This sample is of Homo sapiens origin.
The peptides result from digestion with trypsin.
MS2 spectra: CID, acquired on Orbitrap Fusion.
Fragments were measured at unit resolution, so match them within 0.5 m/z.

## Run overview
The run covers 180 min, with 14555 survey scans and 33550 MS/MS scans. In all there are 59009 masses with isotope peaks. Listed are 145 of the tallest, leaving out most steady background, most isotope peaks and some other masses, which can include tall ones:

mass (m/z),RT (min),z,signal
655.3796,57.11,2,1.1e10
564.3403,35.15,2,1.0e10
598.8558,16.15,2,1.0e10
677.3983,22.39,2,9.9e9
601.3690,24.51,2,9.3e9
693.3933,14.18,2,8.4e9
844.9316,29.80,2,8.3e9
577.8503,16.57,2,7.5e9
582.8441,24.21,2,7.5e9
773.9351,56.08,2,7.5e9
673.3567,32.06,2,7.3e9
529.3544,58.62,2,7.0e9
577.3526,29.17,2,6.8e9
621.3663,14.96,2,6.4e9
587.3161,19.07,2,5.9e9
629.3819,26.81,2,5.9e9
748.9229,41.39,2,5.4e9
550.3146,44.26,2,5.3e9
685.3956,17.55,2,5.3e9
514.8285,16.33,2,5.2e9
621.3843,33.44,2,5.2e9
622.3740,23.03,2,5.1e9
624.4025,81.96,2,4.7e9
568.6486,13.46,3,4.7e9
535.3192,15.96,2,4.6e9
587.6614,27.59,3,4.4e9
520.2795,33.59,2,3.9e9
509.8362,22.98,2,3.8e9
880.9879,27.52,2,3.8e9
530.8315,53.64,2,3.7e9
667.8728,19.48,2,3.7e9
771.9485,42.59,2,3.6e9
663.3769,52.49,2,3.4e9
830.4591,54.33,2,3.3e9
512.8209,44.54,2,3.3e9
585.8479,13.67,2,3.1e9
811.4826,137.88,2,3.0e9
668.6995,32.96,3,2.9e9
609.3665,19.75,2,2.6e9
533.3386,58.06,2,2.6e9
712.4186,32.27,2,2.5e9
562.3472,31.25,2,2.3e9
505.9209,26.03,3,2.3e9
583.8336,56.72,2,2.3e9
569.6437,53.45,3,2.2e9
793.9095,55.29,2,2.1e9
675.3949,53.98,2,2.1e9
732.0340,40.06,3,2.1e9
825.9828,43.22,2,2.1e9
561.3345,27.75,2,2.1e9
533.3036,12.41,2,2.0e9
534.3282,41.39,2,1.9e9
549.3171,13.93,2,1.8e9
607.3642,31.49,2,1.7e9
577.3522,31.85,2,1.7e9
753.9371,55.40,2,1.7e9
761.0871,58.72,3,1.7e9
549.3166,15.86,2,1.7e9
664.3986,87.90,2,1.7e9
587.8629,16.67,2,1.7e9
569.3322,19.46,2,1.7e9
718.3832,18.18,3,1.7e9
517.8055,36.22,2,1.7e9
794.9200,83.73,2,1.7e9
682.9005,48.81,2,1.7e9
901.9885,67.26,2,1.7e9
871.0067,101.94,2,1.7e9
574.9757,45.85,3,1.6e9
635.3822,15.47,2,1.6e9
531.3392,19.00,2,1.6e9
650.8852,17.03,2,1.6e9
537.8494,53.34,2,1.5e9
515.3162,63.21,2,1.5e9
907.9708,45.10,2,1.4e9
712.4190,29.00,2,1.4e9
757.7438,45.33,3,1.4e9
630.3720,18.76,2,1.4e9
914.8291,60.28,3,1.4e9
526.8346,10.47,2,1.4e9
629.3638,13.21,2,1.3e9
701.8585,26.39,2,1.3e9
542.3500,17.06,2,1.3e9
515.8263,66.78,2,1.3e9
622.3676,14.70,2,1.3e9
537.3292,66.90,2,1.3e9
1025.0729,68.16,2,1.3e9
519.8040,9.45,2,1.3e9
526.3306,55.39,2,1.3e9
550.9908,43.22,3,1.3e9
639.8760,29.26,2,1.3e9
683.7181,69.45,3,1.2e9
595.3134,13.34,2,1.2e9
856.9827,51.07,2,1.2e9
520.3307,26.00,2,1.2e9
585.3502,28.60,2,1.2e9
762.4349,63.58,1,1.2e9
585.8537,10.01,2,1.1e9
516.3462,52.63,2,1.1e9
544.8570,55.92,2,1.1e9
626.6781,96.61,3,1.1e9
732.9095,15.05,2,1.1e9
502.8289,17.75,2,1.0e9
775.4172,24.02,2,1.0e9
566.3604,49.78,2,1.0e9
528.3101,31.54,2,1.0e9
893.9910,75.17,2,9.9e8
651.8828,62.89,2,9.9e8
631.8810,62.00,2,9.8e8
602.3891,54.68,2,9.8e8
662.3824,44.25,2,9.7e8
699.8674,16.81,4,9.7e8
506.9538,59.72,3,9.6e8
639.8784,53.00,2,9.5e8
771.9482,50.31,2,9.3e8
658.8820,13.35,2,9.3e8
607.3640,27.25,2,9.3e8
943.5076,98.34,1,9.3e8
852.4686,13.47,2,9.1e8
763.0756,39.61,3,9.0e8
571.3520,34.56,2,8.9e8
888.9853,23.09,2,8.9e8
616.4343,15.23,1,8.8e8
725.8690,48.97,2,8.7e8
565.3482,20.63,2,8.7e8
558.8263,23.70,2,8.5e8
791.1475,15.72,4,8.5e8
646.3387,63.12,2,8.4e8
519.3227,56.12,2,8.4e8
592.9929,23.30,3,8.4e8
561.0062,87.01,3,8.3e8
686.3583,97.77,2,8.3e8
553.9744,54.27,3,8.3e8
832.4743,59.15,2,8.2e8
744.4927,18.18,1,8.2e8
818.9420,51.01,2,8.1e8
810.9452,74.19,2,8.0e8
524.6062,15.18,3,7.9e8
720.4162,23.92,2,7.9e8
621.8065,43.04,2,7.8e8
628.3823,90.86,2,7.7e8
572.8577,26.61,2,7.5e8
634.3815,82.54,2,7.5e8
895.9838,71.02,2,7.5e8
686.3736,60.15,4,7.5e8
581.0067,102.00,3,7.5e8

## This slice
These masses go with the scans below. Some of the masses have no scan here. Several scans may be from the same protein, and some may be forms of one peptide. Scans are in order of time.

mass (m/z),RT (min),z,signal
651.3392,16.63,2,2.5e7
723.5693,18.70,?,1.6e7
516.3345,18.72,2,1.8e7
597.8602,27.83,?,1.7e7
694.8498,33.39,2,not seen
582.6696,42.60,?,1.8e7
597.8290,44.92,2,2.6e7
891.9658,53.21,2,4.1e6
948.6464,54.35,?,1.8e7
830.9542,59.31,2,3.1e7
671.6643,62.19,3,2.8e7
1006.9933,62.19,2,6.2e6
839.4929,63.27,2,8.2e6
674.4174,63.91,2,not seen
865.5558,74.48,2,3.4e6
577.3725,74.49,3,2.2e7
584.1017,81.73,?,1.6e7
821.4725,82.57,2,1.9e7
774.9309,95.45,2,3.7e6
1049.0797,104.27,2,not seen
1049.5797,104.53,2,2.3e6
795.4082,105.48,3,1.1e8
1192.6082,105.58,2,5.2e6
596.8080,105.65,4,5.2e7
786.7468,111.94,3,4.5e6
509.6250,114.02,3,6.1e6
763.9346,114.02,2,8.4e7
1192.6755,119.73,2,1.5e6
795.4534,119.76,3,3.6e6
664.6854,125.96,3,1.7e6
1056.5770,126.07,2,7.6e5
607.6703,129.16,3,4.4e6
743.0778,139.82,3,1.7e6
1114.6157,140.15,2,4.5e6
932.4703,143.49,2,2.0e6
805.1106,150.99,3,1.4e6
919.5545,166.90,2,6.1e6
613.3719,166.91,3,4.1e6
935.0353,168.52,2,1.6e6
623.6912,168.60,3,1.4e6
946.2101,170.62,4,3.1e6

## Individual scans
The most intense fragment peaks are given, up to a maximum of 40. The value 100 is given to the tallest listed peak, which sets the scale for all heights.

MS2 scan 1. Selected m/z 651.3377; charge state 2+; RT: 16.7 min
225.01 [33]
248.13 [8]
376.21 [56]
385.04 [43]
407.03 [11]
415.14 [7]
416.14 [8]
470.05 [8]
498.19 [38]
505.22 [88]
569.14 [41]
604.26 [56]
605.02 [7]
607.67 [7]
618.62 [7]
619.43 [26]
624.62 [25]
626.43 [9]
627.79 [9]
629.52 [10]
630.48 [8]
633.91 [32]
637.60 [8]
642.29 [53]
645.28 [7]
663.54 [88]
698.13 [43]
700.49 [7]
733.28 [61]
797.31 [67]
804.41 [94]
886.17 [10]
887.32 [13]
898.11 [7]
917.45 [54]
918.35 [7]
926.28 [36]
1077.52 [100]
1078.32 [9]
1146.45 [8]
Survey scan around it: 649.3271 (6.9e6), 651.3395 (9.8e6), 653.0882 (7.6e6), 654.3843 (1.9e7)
Fragment annotation: b2 at 225.01; y1 at 376.21; b3 at 385.04; a4 at 470.05; b4 at 498.19; y2 at 505.22; b5 at 569.14; y3 at 604.26; y8 2+ at 607.67; p-H2O 2+ at 642.29; b6 at 698.13; y4 at 733.28; b7 at 797.31; y5 at 804.41; y6 at 917.45; y6 13C at 918.35; b8 at 926.28; y7 at 1077.52; y7 13C at 1078.32
Likeliest peptide: SHC(+57.02)IAEVEK(+229.16)
Probability: 99%
Protein: Albumin (ALB, P02769, Bos taurus), a common contaminant

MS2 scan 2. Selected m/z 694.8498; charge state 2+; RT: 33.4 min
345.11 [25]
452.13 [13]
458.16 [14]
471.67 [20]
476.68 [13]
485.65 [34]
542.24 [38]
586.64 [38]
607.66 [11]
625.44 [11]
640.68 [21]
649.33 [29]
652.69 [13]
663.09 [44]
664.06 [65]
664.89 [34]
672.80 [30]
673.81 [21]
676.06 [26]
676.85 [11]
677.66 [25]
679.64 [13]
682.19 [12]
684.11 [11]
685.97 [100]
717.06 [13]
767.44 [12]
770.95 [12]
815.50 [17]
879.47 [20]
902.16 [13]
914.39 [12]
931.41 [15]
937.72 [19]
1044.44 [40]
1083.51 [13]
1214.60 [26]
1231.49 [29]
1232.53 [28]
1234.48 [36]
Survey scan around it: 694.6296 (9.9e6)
Fragment annotation: b1 at 345.11; b2 at 458.16; b6 2+ at 485.65; b7 2+ at 542.24; p-H2O 2+ at 685.97; y7-NH3 at 914.39; y7 at 931.41; y8 at 1044.44; b7 at 1083.51; b8 at 1214.60
Likeliest peptide: (+229.16)-DLC(+57.02)NTHLMR
Probability: 99%
Protein: DNA-dependent protein kinase catalytic subunit (PRKDC, P78527)

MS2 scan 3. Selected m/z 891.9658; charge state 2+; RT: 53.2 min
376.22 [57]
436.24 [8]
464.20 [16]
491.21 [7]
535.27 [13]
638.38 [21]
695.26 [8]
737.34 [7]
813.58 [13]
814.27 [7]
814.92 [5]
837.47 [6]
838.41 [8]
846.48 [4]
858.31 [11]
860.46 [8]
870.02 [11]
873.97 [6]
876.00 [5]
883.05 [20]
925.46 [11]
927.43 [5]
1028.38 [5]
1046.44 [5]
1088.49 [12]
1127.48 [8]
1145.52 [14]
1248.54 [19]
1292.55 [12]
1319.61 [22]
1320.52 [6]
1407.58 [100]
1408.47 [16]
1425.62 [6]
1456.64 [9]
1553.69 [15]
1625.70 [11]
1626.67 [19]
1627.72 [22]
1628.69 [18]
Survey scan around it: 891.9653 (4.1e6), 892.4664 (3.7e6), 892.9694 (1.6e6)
Fragment annotation: y1 at 376.22; a2 at 436.24; b2 at 464.20; y2 at 491.21; b3 at 535.27; y3 at 638.38; b4 at 695.26; y4 at 737.34; y5 at 838.41; b5 at 858.31; p-H2O 2+ at 883.05; y6 at 925.46; b6-H2O at 927.43; b7-H2O at 1028.38; b7 at 1046.44; y7 at 1088.49; b8-H2O at 1127.48; b8 at 1145.52; y8 at 1248.54; b9 at 1292.55; y9 at 1319.61; y9 13C at 1320.52; b10 at 1407.58; b10 13C at 1408.47; y10 at 1456.64
Likeliest peptide: (+229.16)-PHAC(+57.02)YSTVFDK(+229.16)
Probability: 99%
Protein: Albumin (ALB, P02769, Bos taurus), a common contaminant

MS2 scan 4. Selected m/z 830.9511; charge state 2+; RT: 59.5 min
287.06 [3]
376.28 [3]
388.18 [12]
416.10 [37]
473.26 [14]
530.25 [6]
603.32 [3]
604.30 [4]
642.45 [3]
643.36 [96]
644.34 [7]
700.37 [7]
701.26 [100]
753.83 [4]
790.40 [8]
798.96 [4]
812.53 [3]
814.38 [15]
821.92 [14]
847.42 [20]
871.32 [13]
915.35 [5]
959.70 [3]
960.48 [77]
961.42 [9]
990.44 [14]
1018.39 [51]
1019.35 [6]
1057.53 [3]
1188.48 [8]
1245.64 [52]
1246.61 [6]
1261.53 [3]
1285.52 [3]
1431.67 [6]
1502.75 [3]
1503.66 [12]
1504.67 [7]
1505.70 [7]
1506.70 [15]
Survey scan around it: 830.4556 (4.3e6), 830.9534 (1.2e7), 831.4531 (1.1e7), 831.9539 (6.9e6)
Fragment annotation: -
Likeliest peptide: unassigned

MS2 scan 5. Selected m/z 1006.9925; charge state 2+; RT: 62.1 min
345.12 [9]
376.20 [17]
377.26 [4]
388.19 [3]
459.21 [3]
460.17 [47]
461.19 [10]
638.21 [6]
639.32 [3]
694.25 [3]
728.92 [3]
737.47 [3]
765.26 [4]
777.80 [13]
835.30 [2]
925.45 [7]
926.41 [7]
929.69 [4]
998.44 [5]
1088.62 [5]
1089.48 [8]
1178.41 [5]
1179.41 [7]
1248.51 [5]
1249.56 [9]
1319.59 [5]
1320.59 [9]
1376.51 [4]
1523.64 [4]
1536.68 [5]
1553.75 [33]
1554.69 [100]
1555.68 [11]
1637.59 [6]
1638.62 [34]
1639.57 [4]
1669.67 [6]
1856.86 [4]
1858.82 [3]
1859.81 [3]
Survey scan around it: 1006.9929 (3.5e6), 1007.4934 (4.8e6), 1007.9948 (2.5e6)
Relative to scan 3, this peptide measures about 230.05 Da heavier. The peaks in common include scan 3's y1, y3, y4, y7 and y9. Moved by the same mass: that scan's b2 to 694.25 (b4 here), b3 to 765.26 (b5 here), b10 to 1637.59 (b12 here).
Fragment annotation: b1 at 345.12; y1 at 376.20; y1 13C at 377.26; b2 at 460.17; b2 13C at 461.19; y3 at 638.21; y3 13C at 639.32; b4 at 694.25; y10 2+ at 728.92; y4 at 737.47; b5 at 765.26; y11 2+ at 777.80; y12 2+ at 835.30; y7 at 1088.62; y9 at 1319.59; y11-NH3 at 1536.68; y11 at 1553.75; b12 at 1637.59
Likeliest peptide: (+229.16)-DDPHAC(+57.02)YSTVFDK(+229.16)
Probability: 99%
Protein: Albumin (ALB, P02769, Bos taurus), a common contaminant

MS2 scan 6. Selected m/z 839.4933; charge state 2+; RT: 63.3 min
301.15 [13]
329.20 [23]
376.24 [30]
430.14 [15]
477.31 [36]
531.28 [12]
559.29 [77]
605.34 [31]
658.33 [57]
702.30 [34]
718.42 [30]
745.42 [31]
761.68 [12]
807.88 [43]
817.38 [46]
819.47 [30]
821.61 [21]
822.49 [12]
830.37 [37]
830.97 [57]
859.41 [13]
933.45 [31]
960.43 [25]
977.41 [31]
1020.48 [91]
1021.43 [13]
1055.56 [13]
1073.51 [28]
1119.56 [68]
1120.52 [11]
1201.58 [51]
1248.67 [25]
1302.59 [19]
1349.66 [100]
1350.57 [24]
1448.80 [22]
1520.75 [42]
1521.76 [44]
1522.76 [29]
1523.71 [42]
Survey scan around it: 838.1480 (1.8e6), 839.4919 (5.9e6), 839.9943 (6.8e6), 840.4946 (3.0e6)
Fragment annotation: a1 at 301.15; b1 at 329.20; y1 at 376.24; b2 at 430.14; y2 at 477.31; a3 at 531.28; b3 at 559.29; y3 at 605.34; b4 at 658.33; y4 at 718.42; b5 at 745.42; y5 at 819.47; p-H2O 2+ at 830.37; b6 at 859.41; y6 at 933.45; b7 at 960.43; y7 at 1020.48; y7 13C at 1021.43; b8-H2O at 1055.56; b8 at 1073.51; y8 at 1119.56; y8 13C at 1120.52; b9 at 1201.58; y9 at 1248.67; b10 at 1302.59; y10 at 1349.66; y10 13C at 1350.57
Likeliest peptide: (+229.16)-VTEVSNTLQTK(+229.16)
Probability: 99%
Protein: EMILIN-3 (EMILIN3, Q9NT22)

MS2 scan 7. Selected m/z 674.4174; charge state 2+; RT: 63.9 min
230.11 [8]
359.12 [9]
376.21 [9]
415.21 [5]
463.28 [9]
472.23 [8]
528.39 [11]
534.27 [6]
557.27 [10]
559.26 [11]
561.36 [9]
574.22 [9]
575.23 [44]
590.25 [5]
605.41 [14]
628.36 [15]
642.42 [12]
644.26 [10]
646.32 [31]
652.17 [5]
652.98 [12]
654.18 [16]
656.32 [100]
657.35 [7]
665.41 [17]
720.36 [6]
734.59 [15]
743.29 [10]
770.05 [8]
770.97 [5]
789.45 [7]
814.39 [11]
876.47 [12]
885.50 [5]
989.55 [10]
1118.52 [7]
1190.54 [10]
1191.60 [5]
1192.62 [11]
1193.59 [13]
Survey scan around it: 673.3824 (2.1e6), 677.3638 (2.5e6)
Fragment annotation: b1 at 359.12; y1 at 376.21; y2 at 463.28; b2 at 472.23; y3 at 534.27; b3 at 559.26; y4 at 605.41; p-H2O 2+ at 665.41; b5 at 743.29; y6 at 789.45; b6 at 814.39; y7 at 876.47; b7 at 885.50; y8 at 989.55
Likeliest peptide: (+229.16)-EISLAAASK(+229.16)
Probability: 99%
Protein: E3 ubiquitin-protein ligase MYCBP2 (MYCBP2, O75592)

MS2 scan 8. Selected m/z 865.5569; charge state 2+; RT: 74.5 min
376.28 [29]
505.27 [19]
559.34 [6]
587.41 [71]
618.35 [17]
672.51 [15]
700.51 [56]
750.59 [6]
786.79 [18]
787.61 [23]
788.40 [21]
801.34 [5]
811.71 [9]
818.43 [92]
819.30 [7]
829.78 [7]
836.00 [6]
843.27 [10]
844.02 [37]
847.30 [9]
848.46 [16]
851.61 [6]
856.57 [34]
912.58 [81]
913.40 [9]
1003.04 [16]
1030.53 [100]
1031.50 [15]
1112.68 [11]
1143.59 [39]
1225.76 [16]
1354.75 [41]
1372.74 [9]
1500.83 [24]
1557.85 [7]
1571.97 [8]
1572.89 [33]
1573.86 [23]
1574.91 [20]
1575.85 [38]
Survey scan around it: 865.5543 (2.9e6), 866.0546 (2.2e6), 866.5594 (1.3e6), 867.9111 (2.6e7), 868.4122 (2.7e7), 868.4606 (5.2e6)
Fragment annotation: y1 at 376.28; y2 at 505.27; a1 at 559.34; b1 at 587.41; y3 at 618.35; a2 at 672.51; b2 at 700.51; y5-NH3 at 801.34; y5 at 818.43; y5 13C at 819.30; p-H2O 2+ at 856.57; b4 at 912.58; b4 13C at 913.40; y7 at 1030.53; y7 13C at 1031.50; b6 at 1112.68; y8 at 1143.59; b7 at 1225.76; b8 at 1354.75
Likeliest peptide: (+229.16)-K(+229.16)IPDTVLEK(+229.16)
Probability: 99%
Protein: DNA-dependent protein kinase catalytic subunit (PRKDC, P78527)

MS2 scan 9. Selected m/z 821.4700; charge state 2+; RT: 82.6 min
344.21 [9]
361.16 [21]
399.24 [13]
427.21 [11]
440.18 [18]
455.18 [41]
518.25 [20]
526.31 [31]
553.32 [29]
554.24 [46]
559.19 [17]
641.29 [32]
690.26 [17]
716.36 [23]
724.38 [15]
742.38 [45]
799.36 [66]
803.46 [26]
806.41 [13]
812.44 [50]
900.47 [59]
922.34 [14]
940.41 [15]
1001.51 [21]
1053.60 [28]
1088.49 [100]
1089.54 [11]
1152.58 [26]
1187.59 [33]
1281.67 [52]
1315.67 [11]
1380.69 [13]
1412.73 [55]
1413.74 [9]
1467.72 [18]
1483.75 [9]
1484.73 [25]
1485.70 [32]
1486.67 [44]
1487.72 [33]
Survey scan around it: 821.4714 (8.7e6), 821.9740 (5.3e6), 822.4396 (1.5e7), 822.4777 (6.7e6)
Fragment annotation: y3-NH3 at 344.21; y3 at 361.16; a2 at 427.21; b2 at 455.18; a3 at 526.31; b3 at 554.24; b4 at 641.29; b5-H2O at 724.38; b5 at 742.38; y7 at 803.46; p-H2O 2+ at 812.44; y8 at 900.47; b7 at 940.41; y9 at 1001.51; b8 at 1053.60; y10 at 1088.49; y10 13C at 1089.54; b9 at 1152.58; y11 at 1187.59; b10 at 1281.67; y12 at 1315.67; b11 at 1380.69; b12 at 1467.72
Likeliest peptide: (+229.16)-PQVSTPTLVEVSR
Probability: 99%
Protein: Albumin (ALB, P02769, Bos taurus), a common contaminant

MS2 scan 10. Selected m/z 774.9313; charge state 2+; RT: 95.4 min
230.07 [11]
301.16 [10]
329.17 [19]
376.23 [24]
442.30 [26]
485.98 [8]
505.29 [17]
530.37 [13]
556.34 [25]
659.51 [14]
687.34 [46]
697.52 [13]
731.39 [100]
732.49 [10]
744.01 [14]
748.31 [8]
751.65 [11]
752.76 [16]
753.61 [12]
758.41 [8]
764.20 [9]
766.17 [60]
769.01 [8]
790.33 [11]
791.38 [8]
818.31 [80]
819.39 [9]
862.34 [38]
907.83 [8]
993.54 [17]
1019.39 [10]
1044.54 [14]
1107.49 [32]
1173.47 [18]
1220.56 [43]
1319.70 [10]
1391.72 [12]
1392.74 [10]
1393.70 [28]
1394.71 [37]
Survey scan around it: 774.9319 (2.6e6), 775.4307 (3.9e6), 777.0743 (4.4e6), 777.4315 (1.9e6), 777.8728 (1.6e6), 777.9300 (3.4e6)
Fragment annotation: a1 at 301.16; b1 at 329.17; y1 at 376.23; b2 at 442.30; y2 at 505.29; b3 at 556.34; b4 at 687.34; y4 at 731.39; y4 13C at 732.49; p-H2O 2+ at 766.17; b5 at 818.31; b5 13C at 819.39; y5 at 862.34; y6 at 993.54; b7 at 1044.54; y7 at 1107.49; b8 at 1173.47; y8 at 1220.56
Likeliest peptide: (+229.16)-VLNMMPEEK(+229.16)
Probability: 99%
Protein: Tudor-interacting repair regulator protein (NUDT16L1, Q9BRJ7)

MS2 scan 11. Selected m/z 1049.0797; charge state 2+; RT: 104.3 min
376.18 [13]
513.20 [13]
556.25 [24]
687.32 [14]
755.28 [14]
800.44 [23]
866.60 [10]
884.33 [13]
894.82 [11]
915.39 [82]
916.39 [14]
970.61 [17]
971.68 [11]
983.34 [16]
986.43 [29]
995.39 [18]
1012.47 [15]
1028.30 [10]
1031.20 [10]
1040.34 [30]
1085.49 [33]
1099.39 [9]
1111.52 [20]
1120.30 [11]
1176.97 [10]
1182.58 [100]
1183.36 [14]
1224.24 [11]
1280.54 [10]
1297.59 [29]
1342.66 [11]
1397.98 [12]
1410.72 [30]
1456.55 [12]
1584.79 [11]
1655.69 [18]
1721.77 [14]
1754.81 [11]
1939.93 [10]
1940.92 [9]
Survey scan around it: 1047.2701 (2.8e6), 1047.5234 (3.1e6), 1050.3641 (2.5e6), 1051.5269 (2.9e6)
Fragment annotation: y1 at 376.18; y2 at 513.20; b3 at 556.25; b4 at 687.32; y4 at 755.28; b5 at 800.44; y5 at 884.33; b6 at 915.39; b6 13C at 916.39; b7 at 986.43; y6-NH3 at 995.39; y6 at 1012.47; p-H2O 2+ at 1040.34; b8 at 1085.49; y7 at 1111.52; y8 at 1182.58; y9-NH3 at 1280.54; y9 at 1297.59; b10 at 1342.66; y10 at 1410.72; b11 at 1456.55; b12 at 1584.79; y12 at 1655.69; b13 at 1721.77; y13 at 1754.81
Likeliest peptide: (+229.16)-LVNMLDAVQENQHK(+229.16)
Probability: 99%
Protein: Caveolae-associated protein 2 (CAVIN2, O95810)

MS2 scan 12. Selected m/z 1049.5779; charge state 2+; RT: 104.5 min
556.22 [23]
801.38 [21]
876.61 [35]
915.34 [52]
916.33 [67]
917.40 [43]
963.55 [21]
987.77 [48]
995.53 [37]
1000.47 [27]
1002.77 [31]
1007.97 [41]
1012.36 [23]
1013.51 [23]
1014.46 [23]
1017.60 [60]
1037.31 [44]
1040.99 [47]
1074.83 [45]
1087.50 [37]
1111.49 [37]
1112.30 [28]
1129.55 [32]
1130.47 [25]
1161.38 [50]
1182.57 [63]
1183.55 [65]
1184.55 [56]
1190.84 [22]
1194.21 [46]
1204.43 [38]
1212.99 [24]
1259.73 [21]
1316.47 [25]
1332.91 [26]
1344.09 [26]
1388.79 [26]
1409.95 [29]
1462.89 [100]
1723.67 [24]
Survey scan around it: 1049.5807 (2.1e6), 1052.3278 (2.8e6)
Fragment annotation: b3 at 556.22; b6 at 915.34; y6 at 1012.36; p-NH3 2+ at 1040.99; y7 at 1111.49; y7 13C at 1112.30; y8 at 1182.57
Likeliest peptide: (+229.16)-LVNMLDAVQENQHK(+229.16) with an M+1 precursor
Probability: 20%
Runners-up: (+229.16)-LVN(+0.98)MLDAVQENQHK(+229.16), 15%
Protein: Caveolae-associated protein 2 (CAVIN2, O95810), if the peptide is right

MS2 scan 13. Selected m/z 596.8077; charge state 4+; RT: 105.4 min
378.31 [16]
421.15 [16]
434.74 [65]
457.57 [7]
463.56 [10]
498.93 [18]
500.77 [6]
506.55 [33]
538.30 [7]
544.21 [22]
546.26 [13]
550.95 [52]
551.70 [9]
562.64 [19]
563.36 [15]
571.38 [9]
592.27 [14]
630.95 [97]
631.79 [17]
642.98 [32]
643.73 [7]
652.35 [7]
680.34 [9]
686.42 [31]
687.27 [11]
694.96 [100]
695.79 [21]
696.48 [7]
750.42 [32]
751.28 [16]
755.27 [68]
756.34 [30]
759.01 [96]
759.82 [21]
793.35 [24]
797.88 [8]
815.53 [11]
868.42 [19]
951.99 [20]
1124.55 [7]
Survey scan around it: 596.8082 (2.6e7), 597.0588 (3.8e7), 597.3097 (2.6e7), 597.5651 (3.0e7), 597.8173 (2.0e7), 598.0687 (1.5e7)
Fragment annotation: b4 2+ at 378.31; y8 3+ at 421.15; y9 3+ at 463.56; b6 2+ at 498.93; y10 3+ at 506.55; y11 3+ at 544.21; y7 2+ at 550.95; b7 2+ at 562.64; b3 at 592.27; y8 2+ at 630.95; b8 2+ at 642.98; y9 2+ at 694.96; b4 at 755.27; b4 13C at 756.34; y10 2+ at 759.01; y11 2+ at 815.53; b5 at 868.42; y13-H2O 2+ at 951.99; b7 at 1124.55
Likeliest peptide: (+229.16)-FSQYLQQC(+57.02)PFDEHVK(+229.16)
Probability: 90%
Protein: Albumin (ALB, P02769, Bos taurus), a common contaminant

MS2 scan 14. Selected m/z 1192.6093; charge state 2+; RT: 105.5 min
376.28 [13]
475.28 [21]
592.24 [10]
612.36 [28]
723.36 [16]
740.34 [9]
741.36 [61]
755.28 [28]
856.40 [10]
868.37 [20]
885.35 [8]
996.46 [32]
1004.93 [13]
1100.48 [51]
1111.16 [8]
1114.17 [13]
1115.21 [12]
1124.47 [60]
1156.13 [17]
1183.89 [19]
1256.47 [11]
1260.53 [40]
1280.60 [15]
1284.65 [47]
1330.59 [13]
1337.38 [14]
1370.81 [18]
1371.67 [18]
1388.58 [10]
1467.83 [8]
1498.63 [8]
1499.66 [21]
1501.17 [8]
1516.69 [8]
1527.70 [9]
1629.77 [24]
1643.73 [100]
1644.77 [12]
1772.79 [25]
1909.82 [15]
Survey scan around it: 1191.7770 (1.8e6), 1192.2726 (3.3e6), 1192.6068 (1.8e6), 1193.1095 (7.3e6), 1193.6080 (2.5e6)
Same neutral mass as scan 13, at another charge and at about the same time. Shared peaks include scan 13's b3, b4, b5 and b7.
Fragment annotation: y1 at 376.28; y2 at 475.28; b3 at 592.24; y3 at 612.36; y4-H2O at 723.36; y4 at 741.36; b4 at 755.28; y5 at 856.40; b5 at 868.37; b6 at 996.46; b14 2+ or y14 2+ at 1004.93; y7 at 1100.48; b7 at 1124.47; p-H2O 2+ at 1183.89; y8 at 1260.53; b8 at 1284.65; y9 at 1388.58; y10-H2O at 1498.63; y10-NH3 at 1499.66; y10 at 1516.69; y11 at 1629.77; b11 at 1643.73; b11 13C at 1644.77; b12 at 1772.79; b13 at 1909.82
Likeliest peptide: (+229.16)-FSQYLQQC(+57.02)PFDEHVK(+229.16)
Probability: 99%
Protein: Albumin (ALB, P02769, Bos taurus), a common contaminant

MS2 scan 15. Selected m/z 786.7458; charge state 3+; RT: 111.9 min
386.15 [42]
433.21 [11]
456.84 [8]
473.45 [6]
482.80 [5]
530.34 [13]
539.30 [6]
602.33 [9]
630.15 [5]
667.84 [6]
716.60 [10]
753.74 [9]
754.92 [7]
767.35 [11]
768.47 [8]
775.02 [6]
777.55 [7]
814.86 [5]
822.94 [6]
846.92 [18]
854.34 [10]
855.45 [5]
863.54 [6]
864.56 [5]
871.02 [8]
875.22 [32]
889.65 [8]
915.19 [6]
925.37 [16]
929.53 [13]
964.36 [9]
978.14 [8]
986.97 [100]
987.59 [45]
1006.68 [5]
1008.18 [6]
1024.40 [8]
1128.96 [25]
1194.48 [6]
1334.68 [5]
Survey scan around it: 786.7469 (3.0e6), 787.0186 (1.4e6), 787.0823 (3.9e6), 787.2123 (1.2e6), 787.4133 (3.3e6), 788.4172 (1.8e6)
Fragment annotation: y3 at 386.15; b8 2+ at 539.30; b10-H2O 2+ at 602.33; y5 at 630.15; b11 2+ at 667.84; y6 at 767.35; y7 at 854.34; y7 13C at 855.45; b6 at 863.54; y8 at 925.37; b16 2+ at 929.53; b17-H2O 2+ at 978.14; b17 2+ at 986.97; y9 at 1024.40; y11 at 1194.48; b11 at 1334.68
Likeliest peptide: (+229.16)-LAQTYGTLSGLVASHEDPNR
Probability: 99%
Protein: EMILIN-3 (EMILIN3, Q9NT22)

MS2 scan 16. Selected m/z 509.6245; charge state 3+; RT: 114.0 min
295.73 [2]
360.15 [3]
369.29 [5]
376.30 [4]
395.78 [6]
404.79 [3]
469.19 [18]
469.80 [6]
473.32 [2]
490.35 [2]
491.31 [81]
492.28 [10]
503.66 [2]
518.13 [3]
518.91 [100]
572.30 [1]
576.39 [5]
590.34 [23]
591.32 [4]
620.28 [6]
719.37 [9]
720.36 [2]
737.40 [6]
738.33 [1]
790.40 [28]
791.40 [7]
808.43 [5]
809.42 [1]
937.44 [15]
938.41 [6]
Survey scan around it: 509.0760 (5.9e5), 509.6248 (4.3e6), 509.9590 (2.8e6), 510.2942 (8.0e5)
Fragment annotation: y3 2+ at 295.73; y4 2+ at 369.29; y1 at 376.30; y5 2+ at 404.79; b6 2+ at 469.19; y2 at 491.31; y2 13C at 492.28; b7 2+ at 518.91; y3 at 590.34; y3 13C at 591.32; b3 at 620.28; b4 at 719.37; y4 at 737.40; y4 13C at 738.33; b5 at 790.40; y5 at 808.43; y5 13C at 809.42; b6 at 937.44; b6 13C at 938.41
Likeliest peptide: (+229.16)-ENFVAFVDK(+229.16)
Probability: 99%
Protein: Albumin (ALB, P02769, Bos taurus), a common contaminant

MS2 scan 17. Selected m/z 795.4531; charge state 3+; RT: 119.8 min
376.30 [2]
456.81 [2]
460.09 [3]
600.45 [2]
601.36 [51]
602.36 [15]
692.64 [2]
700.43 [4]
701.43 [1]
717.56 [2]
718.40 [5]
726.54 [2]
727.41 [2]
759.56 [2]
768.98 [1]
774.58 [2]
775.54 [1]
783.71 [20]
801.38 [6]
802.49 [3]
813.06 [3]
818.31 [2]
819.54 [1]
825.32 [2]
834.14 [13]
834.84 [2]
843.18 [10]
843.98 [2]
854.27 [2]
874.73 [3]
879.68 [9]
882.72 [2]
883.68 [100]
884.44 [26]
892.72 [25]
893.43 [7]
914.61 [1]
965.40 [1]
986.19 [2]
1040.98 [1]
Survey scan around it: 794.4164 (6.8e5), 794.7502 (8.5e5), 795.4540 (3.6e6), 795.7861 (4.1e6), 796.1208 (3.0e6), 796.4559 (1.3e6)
Fragment annotation: y3 at 601.36; y3 13C at 602.36; b12 2+ at 692.64; y4 at 700.43; y4 13C at 701.43; y5 at 801.38; b15-H2O 2+ at 834.14; b15 2+ at 843.18; y15 2+ at 879.68; b16-H2O 2+ at 883.68; b16 2+ at 892.72
Likeliest peptide: (+229.16)-LLNGPGDVETGTSITVPQK(+229.16)
Probability: 90%
Protein: Putative divalent cation/proton antiporter TMEM165 (TMEM165, Q9HC07)

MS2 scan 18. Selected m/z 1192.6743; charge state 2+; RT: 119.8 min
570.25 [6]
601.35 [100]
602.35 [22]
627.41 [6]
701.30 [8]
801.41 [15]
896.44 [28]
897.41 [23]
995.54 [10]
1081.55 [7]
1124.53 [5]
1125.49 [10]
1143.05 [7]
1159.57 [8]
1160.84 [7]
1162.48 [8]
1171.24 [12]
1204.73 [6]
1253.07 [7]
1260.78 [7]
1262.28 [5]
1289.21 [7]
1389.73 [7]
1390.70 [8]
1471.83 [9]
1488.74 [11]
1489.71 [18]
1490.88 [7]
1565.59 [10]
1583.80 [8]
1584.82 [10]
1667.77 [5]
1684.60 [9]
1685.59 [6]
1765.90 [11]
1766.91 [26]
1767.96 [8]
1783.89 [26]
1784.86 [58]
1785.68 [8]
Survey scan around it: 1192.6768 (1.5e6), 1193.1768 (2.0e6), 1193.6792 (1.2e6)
Fragment annotation: b3 at 570.25; y3 at 601.35; y3 13C at 602.35; b4 at 627.41; y5 at 801.41; b7 at 896.44; b8 at 995.54; b9 at 1124.53; y9 at 1159.57; y10 at 1260.78; y11 at 1389.73; y12-NH3 at 1471.83; y12 at 1488.74; b14 at 1583.80; b15-NH3 at 1667.77; b16-H2O at 1765.90; b16-NH3 at 1766.91; b16-NH3 13C at 1767.96; b16 at 1783.89
Likeliest peptide: (+229.16)-LLNGPGDVETGTSITVPQK(+229.16)
Probability: 99%
Protein: Putative divalent cation/proton antiporter TMEM165 (TMEM165, Q9HC07)

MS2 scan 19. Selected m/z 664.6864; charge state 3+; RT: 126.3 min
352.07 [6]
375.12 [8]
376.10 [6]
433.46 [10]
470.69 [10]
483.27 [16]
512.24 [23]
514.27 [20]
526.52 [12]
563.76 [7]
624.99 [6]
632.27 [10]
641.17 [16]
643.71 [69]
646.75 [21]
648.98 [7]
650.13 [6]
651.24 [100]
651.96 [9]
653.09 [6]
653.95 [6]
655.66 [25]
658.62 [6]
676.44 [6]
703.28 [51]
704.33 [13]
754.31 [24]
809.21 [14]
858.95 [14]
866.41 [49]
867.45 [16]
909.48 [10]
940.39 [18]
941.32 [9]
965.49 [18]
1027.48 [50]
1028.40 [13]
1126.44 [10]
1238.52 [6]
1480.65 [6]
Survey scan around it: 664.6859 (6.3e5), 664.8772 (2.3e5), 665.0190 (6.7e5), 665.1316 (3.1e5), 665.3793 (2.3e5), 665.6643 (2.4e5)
Fragment annotation: b5 2+ at 352.07; y3 at 375.12; y8 2+ at 470.69; b7 2+ at 483.27; y4 at 512.24; y9 2+ at 514.27; b8 2+ at 526.52; y10 2+ at 563.76; b4 at 632.27; y5 at 641.17; p-H2O 3+ at 658.62; b11 2+ at 676.44; b5 at 703.28; b5 13C at 704.33; y6 at 754.31; b13 2+ at 809.21; b14 2+ at 858.95; b6 at 866.41; b6 13C at 867.45; b15 2+ at 909.48; y8 at 940.39; y8 13C at 941.32; b7 at 965.49; y9 at 1027.48; y9 13C at 1028.40; y10 at 1126.44; b10 at 1238.52; b12 at 1480.65
Likeliest peptide: (+229.16)-ISMAAYVSGELEHVTR
Probability: 99%
Protein: ATP-dependent 6-phosphofructokinase, liver type (PFKL, P17858)

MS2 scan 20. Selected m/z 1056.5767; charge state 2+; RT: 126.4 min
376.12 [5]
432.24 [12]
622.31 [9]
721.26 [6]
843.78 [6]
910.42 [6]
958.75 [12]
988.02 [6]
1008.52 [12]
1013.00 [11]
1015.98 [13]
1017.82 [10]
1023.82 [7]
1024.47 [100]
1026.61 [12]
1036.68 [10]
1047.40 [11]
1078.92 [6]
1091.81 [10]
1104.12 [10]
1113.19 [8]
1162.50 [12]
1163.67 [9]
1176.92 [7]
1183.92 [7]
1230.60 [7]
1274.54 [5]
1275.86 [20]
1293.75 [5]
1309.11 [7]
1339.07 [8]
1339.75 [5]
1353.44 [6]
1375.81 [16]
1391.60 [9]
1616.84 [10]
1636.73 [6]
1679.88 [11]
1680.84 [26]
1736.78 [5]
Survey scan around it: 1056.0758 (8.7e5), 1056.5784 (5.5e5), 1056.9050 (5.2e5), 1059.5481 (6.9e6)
Fragment annotation: y1 at 376.12; b2 at 432.24; y3 at 622.31; y4 at 721.26; b8-NH3 at 1026.61; p-H2O 2+ at 1047.40; b10 at 1275.86; b13 at 1636.73; y13 at 1679.88
Likeliest peptide: (+229.16)-SDP(+15.99)GLLTNTMDVFVK(+229.16) with an M+1 precursor
Probability: 55%
Runners-up: (+229.16)-SDPGLLTNTM(+15.99)DVFVK(+229.16) with an M+1 precursor, 10%
Localization is not certain.
Protein: DNA-dependent protein kinase catalytic subunit (PRKDC, P78527), if the peptide is right

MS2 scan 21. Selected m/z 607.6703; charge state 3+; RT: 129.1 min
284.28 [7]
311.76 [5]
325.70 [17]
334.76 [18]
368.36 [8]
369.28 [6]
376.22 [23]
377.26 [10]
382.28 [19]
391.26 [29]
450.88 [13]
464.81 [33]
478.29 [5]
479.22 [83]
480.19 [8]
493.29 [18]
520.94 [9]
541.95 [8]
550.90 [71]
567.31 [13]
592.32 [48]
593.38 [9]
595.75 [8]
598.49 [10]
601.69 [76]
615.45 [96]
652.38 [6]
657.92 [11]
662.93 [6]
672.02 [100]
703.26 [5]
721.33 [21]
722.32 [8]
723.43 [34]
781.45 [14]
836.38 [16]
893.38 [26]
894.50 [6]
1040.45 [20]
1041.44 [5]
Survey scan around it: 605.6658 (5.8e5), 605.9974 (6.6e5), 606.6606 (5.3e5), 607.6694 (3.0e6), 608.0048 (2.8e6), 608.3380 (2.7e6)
Fragment annotation: b3 2+ at 284.28; b4 2+ at 334.76; y1 at 376.22; b5 2+ at 391.26; b6 2+ or y10 3+ at 464.81; y2 at 479.22; y2 13C at 480.19; b7 2+ at 493.29; y7 2+ at 520.94; b8-H2O 2+ at 541.95; b8 2+ at 550.90; b3 at 567.31; y3 at 592.32; y3 13C at 593.38; p-H2O 3+ at 601.69; b9 2+ at 615.45; b10-H2O 2+ at 662.93; b10 2+ at 672.02; y4-H2O at 703.26; y4 at 721.33; y4 13C at 722.32; b11 2+ at 723.43; b5 at 781.45; y5 at 836.38; y6 at 893.38; y6 13C at 894.50; y7 at 1040.45; y7 13C at 1041.44
Likeliest peptide: (+229.16)-SLHTLFGDELCK(+229.16)
Probability: 99%
Protein: Albumin (ALB, P02769, Bos taurus), a common contaminant

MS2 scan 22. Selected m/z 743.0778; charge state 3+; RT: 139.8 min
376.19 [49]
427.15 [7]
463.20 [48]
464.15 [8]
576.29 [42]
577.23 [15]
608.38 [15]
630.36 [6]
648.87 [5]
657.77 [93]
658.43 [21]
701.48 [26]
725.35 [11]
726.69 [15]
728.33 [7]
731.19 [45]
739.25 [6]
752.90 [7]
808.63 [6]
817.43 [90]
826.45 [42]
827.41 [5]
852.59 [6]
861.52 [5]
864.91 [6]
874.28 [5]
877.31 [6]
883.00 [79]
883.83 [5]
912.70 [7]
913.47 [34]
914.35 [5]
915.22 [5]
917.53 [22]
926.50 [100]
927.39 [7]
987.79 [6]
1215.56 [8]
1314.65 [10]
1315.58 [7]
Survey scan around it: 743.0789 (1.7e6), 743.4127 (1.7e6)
Fragment annotation: y1 at 376.19; y2 at 463.20; y2 13C at 464.15; y3 at 576.29; y3 13C at 577.23; b9 2+ at 608.38; b4 at 630.36; b10-H2O 2+ at 648.87; b10 2+ at 657.77; b11 2+ at 701.48; b5-H2O at 725.35; y4 at 739.25; b13-H2O 2+ at 817.43; y5 at 826.45; y5 13C at 827.41; b14 2+ at 883.00; y6 at 913.47; y6 13C at 914.35; b15-H2O 2+ at 917.53; b15 2+ at 926.50; b9 at 1215.56; b10 at 1314.65; b10 13C at 1315.58
Likeliest peptide: (+229.16)-TVSLLDENNVSSYLSK(+229.16)
Probability: 99%
Protein: DNA-dependent protein kinase catalytic subunit (PRKDC, P78527)

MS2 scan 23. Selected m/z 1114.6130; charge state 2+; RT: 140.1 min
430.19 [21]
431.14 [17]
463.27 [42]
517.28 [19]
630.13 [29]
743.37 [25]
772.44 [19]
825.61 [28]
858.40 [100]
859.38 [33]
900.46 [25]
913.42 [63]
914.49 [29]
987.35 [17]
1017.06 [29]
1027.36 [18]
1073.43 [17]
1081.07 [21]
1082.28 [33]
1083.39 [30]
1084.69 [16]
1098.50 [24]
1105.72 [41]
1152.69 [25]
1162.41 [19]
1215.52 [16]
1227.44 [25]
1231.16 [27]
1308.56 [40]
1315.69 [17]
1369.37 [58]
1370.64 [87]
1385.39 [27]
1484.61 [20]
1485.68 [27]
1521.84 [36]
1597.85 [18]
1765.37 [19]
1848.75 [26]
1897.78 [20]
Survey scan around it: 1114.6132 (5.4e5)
Fragment annotation: b2 at 430.19; y2 at 463.27; b3 at 517.28; b4 at 630.13; b5 at 743.37; b6 at 858.40; b6 13C at 859.38; y6 at 913.42; y6 13C at 914.49; b7 at 987.35; b9 at 1215.52; y11 at 1484.61; y12 at 1597.85
Likeliest peptide: (+229.16)-TVSLLDENNVSSYLSK(+229.16) with an M+1 precursor
Probability: 80%
Protein: DNA-dependent protein kinase catalytic subunit (PRKDC, P78527), if the peptide is right

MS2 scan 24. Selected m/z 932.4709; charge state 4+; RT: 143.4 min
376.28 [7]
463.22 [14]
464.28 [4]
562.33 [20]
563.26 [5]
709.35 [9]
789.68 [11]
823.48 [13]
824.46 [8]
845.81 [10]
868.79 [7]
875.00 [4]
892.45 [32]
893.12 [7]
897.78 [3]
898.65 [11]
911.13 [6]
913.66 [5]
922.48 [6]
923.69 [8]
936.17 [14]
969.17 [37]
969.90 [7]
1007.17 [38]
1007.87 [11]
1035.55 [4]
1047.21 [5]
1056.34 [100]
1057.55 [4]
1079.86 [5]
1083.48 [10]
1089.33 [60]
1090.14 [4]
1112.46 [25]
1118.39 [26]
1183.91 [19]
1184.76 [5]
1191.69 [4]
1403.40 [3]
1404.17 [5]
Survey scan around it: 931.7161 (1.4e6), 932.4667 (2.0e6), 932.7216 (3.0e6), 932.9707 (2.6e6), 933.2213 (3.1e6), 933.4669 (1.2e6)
Fragment annotation: y1 at 376.28; y2 at 463.22; y2 13C at 464.28; y3 at 562.33; y3 13C at 563.26; y4 at 709.35; b19 3+ at 789.68; y5 at 823.48; y5 13C at 824.46; b21 3+ at 845.81; y6 at 922.48; y23-H2O 3+ or b24 3+ at 936.17; b25 3+ at 969.17; y7 at 1035.55; b28 3+ at 1089.33; b19 2+ at 1183.91; b24 2+ at 1403.40
Likeliest peptide: (+229.16)-QGSATDNVC(+57.02)HLFAEHDPEQPASAIVNFVSK(+229.16)
Probability: 90%
Protein: Tensin-3 (TNS3, Q68CZ2)

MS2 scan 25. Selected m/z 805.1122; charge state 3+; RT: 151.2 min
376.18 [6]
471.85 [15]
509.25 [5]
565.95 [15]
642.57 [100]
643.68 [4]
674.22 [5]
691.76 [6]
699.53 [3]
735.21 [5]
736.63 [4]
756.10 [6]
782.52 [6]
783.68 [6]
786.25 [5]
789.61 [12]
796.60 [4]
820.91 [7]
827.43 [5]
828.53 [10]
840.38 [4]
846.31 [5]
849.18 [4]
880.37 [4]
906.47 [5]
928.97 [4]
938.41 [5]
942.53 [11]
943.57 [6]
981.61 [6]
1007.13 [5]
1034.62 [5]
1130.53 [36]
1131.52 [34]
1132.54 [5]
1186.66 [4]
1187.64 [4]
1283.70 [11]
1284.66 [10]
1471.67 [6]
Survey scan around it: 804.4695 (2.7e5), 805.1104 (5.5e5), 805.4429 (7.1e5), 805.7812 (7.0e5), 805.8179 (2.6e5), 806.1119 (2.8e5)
Fragment annotation: y1 at 376.18; y7 2+ at 471.85; b9 2+ at 565.95; y10 2+ at 642.57; b5 at 735.21; y12 2+ at 756.10; y6-H2O at 827.43; b14 2+ at 828.53; y14 2+ at 840.38; y7 at 942.53; y7 13C at 943.57; b9 at 1130.53; y9 at 1186.66; y10 at 1283.70; y10 13C at 1284.66; b12 at 1471.67
Likeliest peptide: (+229.16)-AGVDYAPNLPPFPSPADVK(+229.16)
Probability: 90%
Protein: Tensin-3 (TNS3, Q68CZ2)

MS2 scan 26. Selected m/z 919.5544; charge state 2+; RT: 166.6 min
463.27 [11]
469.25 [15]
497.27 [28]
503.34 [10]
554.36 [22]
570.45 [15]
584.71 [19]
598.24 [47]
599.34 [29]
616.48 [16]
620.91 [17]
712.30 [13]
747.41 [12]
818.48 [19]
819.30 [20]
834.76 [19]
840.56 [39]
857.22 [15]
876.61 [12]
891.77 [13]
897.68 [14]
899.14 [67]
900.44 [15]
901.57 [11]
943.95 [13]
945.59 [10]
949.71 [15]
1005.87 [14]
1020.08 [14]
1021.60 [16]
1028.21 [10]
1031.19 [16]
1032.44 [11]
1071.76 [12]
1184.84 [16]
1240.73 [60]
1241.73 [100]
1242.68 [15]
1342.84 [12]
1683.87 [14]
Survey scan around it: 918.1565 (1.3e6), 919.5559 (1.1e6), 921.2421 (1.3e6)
Fragment annotation: y2 at 463.27; a3 at 469.25; b3 at 497.27; a4 at 570.45; b4 at 598.24; y9 2+ at 620.91; y5 at 818.48; y9 at 1240.73
Likeliest peptide: (+229.16)-GPLTPPLDEILSK(+229.16)
Probability: 90%
Protein: EMILIN-3 (EMILIN3, Q9NT22)

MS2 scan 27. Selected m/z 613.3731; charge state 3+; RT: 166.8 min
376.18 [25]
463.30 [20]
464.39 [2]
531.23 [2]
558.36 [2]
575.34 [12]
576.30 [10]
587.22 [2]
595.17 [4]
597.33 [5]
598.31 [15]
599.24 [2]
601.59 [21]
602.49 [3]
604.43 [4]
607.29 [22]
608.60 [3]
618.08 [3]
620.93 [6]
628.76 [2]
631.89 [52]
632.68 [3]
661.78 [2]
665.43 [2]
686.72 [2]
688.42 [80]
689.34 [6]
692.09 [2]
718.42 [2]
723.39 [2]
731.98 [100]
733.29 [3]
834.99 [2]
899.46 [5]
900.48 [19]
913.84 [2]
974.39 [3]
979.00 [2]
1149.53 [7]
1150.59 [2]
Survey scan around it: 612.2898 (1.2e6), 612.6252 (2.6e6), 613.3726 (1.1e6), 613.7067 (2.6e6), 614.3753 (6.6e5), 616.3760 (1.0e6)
The same neutral mass as scan 26, at another charge and at about the same time. Shared peaks include that scan's b4, y2 and y9 2+.
Fragment annotation: y1 at 376.18; y2 at 463.30; y2 13C at 464.39; y3-H2O at 558.36; b9 2+ at 575.34; y3 at 576.30; b4 at 598.31; b4 13C at 599.24; p-H2O 3+ at 607.29; y9 2+ at 620.93; b10 2+ at 631.89; b11 2+ at 688.42; b12 2+ at 731.98; b9 at 1149.53; b9 13C at 1150.59
Likeliest peptide: (+229.16)-GPLTPPLDEILSK(+229.16)
Probability: 90%
Protein: EMILIN-3 (EMILIN3, Q9NT22)

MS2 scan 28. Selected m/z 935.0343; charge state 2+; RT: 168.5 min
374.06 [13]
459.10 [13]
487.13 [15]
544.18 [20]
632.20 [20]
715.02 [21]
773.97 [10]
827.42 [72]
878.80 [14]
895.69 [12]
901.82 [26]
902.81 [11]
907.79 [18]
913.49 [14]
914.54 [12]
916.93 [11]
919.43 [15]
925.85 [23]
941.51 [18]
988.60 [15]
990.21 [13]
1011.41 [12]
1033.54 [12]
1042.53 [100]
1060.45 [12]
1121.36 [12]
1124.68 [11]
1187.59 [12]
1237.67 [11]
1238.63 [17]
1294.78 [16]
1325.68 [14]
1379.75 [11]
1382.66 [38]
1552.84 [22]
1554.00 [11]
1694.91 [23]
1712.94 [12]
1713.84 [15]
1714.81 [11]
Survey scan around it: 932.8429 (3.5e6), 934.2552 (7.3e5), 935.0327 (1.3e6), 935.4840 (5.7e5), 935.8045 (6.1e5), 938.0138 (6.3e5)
Fragment annotation: b2 at 374.06; a3 at 459.10; b3 at 487.13; b4 at 544.18; y6 at 632.20; b7 at 827.42; p-H2O 2+ at 925.85; b9 at 1011.41; y10 at 1042.53; b10 at 1124.68; b11 at 1237.67; b12 at 1294.78; y13 at 1325.68; a13 at 1379.75; y14 at 1382.66; y16 at 1552.84; y16 13C at 1554.00; b16 at 1694.91
Likeliest peptide: (+229.16)-SGLGPADLALLGLSAER
Probability: 99%
Protein: Isoform 2 of Elongation factor 1-delta (EEF1D, P29692-2)

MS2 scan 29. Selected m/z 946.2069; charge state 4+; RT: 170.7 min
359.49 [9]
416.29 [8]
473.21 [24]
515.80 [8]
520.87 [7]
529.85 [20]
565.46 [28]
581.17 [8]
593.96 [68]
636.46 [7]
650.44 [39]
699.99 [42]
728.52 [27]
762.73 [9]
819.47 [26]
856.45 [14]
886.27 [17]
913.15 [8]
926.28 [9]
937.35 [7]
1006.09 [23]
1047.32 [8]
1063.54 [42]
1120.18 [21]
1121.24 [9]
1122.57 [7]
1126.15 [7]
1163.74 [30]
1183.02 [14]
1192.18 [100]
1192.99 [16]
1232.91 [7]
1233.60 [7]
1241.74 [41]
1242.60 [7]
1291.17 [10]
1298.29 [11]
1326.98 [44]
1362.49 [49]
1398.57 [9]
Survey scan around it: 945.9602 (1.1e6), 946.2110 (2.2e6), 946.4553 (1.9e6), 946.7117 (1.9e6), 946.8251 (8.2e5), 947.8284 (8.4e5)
Fragment annotation: b4 2+ at 359.49; b5 2+ at 416.29; b6 2+ at 473.21; b7 2+ at 529.85; b8 2+ or y5-H2O at 565.46; b3 at 581.17; b9 2+ at 593.96; b10 2+ at 650.44; b11 2+ at 699.99; b12 2+ at 728.52; y8 at 856.45; b15 2+ at 886.27; y21 2+ at 1163.74; b20 2+ at 1183.02; y22 2+ at 1192.18; y23 2+ at 1241.74; b22 2+ at 1291.17; y25 2+ at 1326.98; y26 2+ at 1362.49
Likeliest peptide: (+229.16)-TYSHLNIAGLVGSIDN(+0.98)DFC(+57.02)GTDMTIGTDSALHR
Probability: 35%
Protein: ATP-dependent 6-phosphofructokinase, liver type (PFKL, P17858), if the peptide is right

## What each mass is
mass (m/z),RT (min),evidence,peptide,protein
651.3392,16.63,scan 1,SHC(+57.02)IAEVEK(+229.16),"ALB of Bos taurus, a contaminant"
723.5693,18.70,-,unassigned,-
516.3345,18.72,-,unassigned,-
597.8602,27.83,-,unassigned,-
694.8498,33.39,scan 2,(+229.16)-DLC(+57.02)NTHLMR,PRKDC
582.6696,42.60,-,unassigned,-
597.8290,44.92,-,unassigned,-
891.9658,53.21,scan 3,(+229.16)-PHAC(+57.02)YSTVFDK(+229.16),"ALB of Bos taurus, a contaminant"
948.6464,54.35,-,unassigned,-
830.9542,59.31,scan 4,unassigned,-
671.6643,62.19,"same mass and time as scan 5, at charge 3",(+229.16)-DDPHAC(+57.02)YSTVFDK(+229.16),"ALB of Bos taurus, a contaminant"
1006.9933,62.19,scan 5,(+229.16)-DDPHAC(+57.02)YSTVFDK(+229.16),"ALB of Bos taurus, a contaminant"
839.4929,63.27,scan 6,(+229.16)-VTEVSNTLQTK(+229.16),EMILIN3
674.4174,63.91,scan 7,(+229.16)-EISLAAASK(+229.16),MYCBP2
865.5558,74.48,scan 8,(+229.16)-K(+229.16)IPDTVLEK(+229.16),PRKDC
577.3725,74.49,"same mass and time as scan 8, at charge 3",(+229.16)-K(+229.16)IPDTVLEK(+229.16),PRKDC
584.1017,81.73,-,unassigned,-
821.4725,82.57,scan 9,(+229.16)-PQVSTPTLVEVSR,"ALB of Bos taurus, a contaminant"
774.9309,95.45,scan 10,(+229.16)-VLNMMPEEK(+229.16),NUDT16L1
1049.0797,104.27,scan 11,(+229.16)-LVNMLDAVQENQHK(+229.16),CAVIN2
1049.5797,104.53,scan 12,(+229.16)-LVNMLDAVQENQHK(+229.16) with an M+1 precursor (only a guess),"CAVIN2, if the peptide is right"
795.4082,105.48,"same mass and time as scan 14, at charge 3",(+229.16)-FSQYLQQC(+57.02)PFDEHVK(+229.16),"ALB of Bos taurus, a contaminant"
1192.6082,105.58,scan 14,(+229.16)-FSQYLQQC(+57.02)PFDEHVK(+229.16),"ALB of Bos taurus, a contaminant"
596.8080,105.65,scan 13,(+229.16)-FSQYLQQC(+57.02)PFDEHVK(+229.16),"ALB of Bos taurus, a contaminant"
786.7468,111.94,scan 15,(+229.16)-LAQTYGTLSGLVASHEDPNR,EMILIN3
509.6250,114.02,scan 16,(+229.16)-ENFVAFVDK(+229.16),"ALB of Bos taurus, a contaminant"
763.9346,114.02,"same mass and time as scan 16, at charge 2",(+229.16)-ENFVAFVDK(+229.16),"ALB of Bos taurus, a contaminant"
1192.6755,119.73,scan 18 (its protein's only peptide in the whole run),(+229.16)-LLNGPGDVETGTSITVPQK(+229.16),TMEM165 (rests on one peptide)
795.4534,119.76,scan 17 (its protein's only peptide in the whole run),(+229.16)-LLNGPGDVETGTSITVPQK(+229.16),TMEM165 (rests on one peptide)
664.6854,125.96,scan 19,(+229.16)-ISMAAYVSGELEHVTR,PFKL
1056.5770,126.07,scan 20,(+229.16)-SDP(+15.99)GLLTNTMDVFVK(+229.16) with an M+1 precursor (uncertain),"PRKDC, if the peptide is right"
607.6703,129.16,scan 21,(+229.16)-SLHTLFGDELCK(+229.16),"ALB of Bos taurus, a contaminant"
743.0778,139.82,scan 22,(+229.16)-TVSLLDENNVSSYLSK(+229.16),PRKDC
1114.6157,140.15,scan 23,(+229.16)-TVSLLDENNVSSYLSK(+229.16) with an M+1 precursor (uncertain),"PRKDC, if the peptide is right"
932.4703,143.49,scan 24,(+229.16)-QGSATDNVC(+57.02)HLFAEHDPEQPASAIVNFVSK(+229.16),TNS3
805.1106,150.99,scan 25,(+229.16)-AGVDYAPNLPPFPSPADVK(+229.16),TNS3
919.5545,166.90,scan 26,(+229.16)-GPLTPPLDEILSK(+229.16),EMILIN3
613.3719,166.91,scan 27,(+229.16)-GPLTPPLDEILSK(+229.16),EMILIN3
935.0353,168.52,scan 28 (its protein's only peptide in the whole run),(+229.16)-SGLGPADLALLGLSAER,EEF1D (rests on one peptide)
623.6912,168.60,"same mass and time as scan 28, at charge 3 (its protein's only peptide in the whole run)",(+229.16)-SGLGPADLALLGLSAER,EEF1D (rests on one peptide)
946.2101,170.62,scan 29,(+229.16)-TYSHLNIAGLVGSIDN(+0.98)DFC(+57.02)GTDMTIGTDSALHR (only a guess),"PFKL, if the peptide is right"

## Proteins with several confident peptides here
- Scans 1, 3, 5, 9, 13, 14, 16 and 21: 7 peptides of Albumin (ALB, P02769, Bos taurus), a common contaminant. These scans cover residues 51-65, 89-100, 310-318, 387-399, 439-451 and 572-580 of its 607 residues.
- Scans 2, 8 and 22: 3 peptides of DNA-dependent protein kinase catalytic subunit (PRKDC, P78527). These scans cover residues 165-173, 1362-1370 and 3303-3318 of its 4128 residues. Scans 20 and 23 may belong here too.
- Scans 6, 15, 26 and 27: 3 peptides of EMILIN-3 (EMILIN3, Q9NT22). These scans cover residues 193-212 and 242-265 of its 766 residues.
- Scans 24 and 25: 2 peptides of Tensin-3 (TNS3, Q68CZ2). These scans cover residues 798-816 and 1407-1436 of its 1445 residues.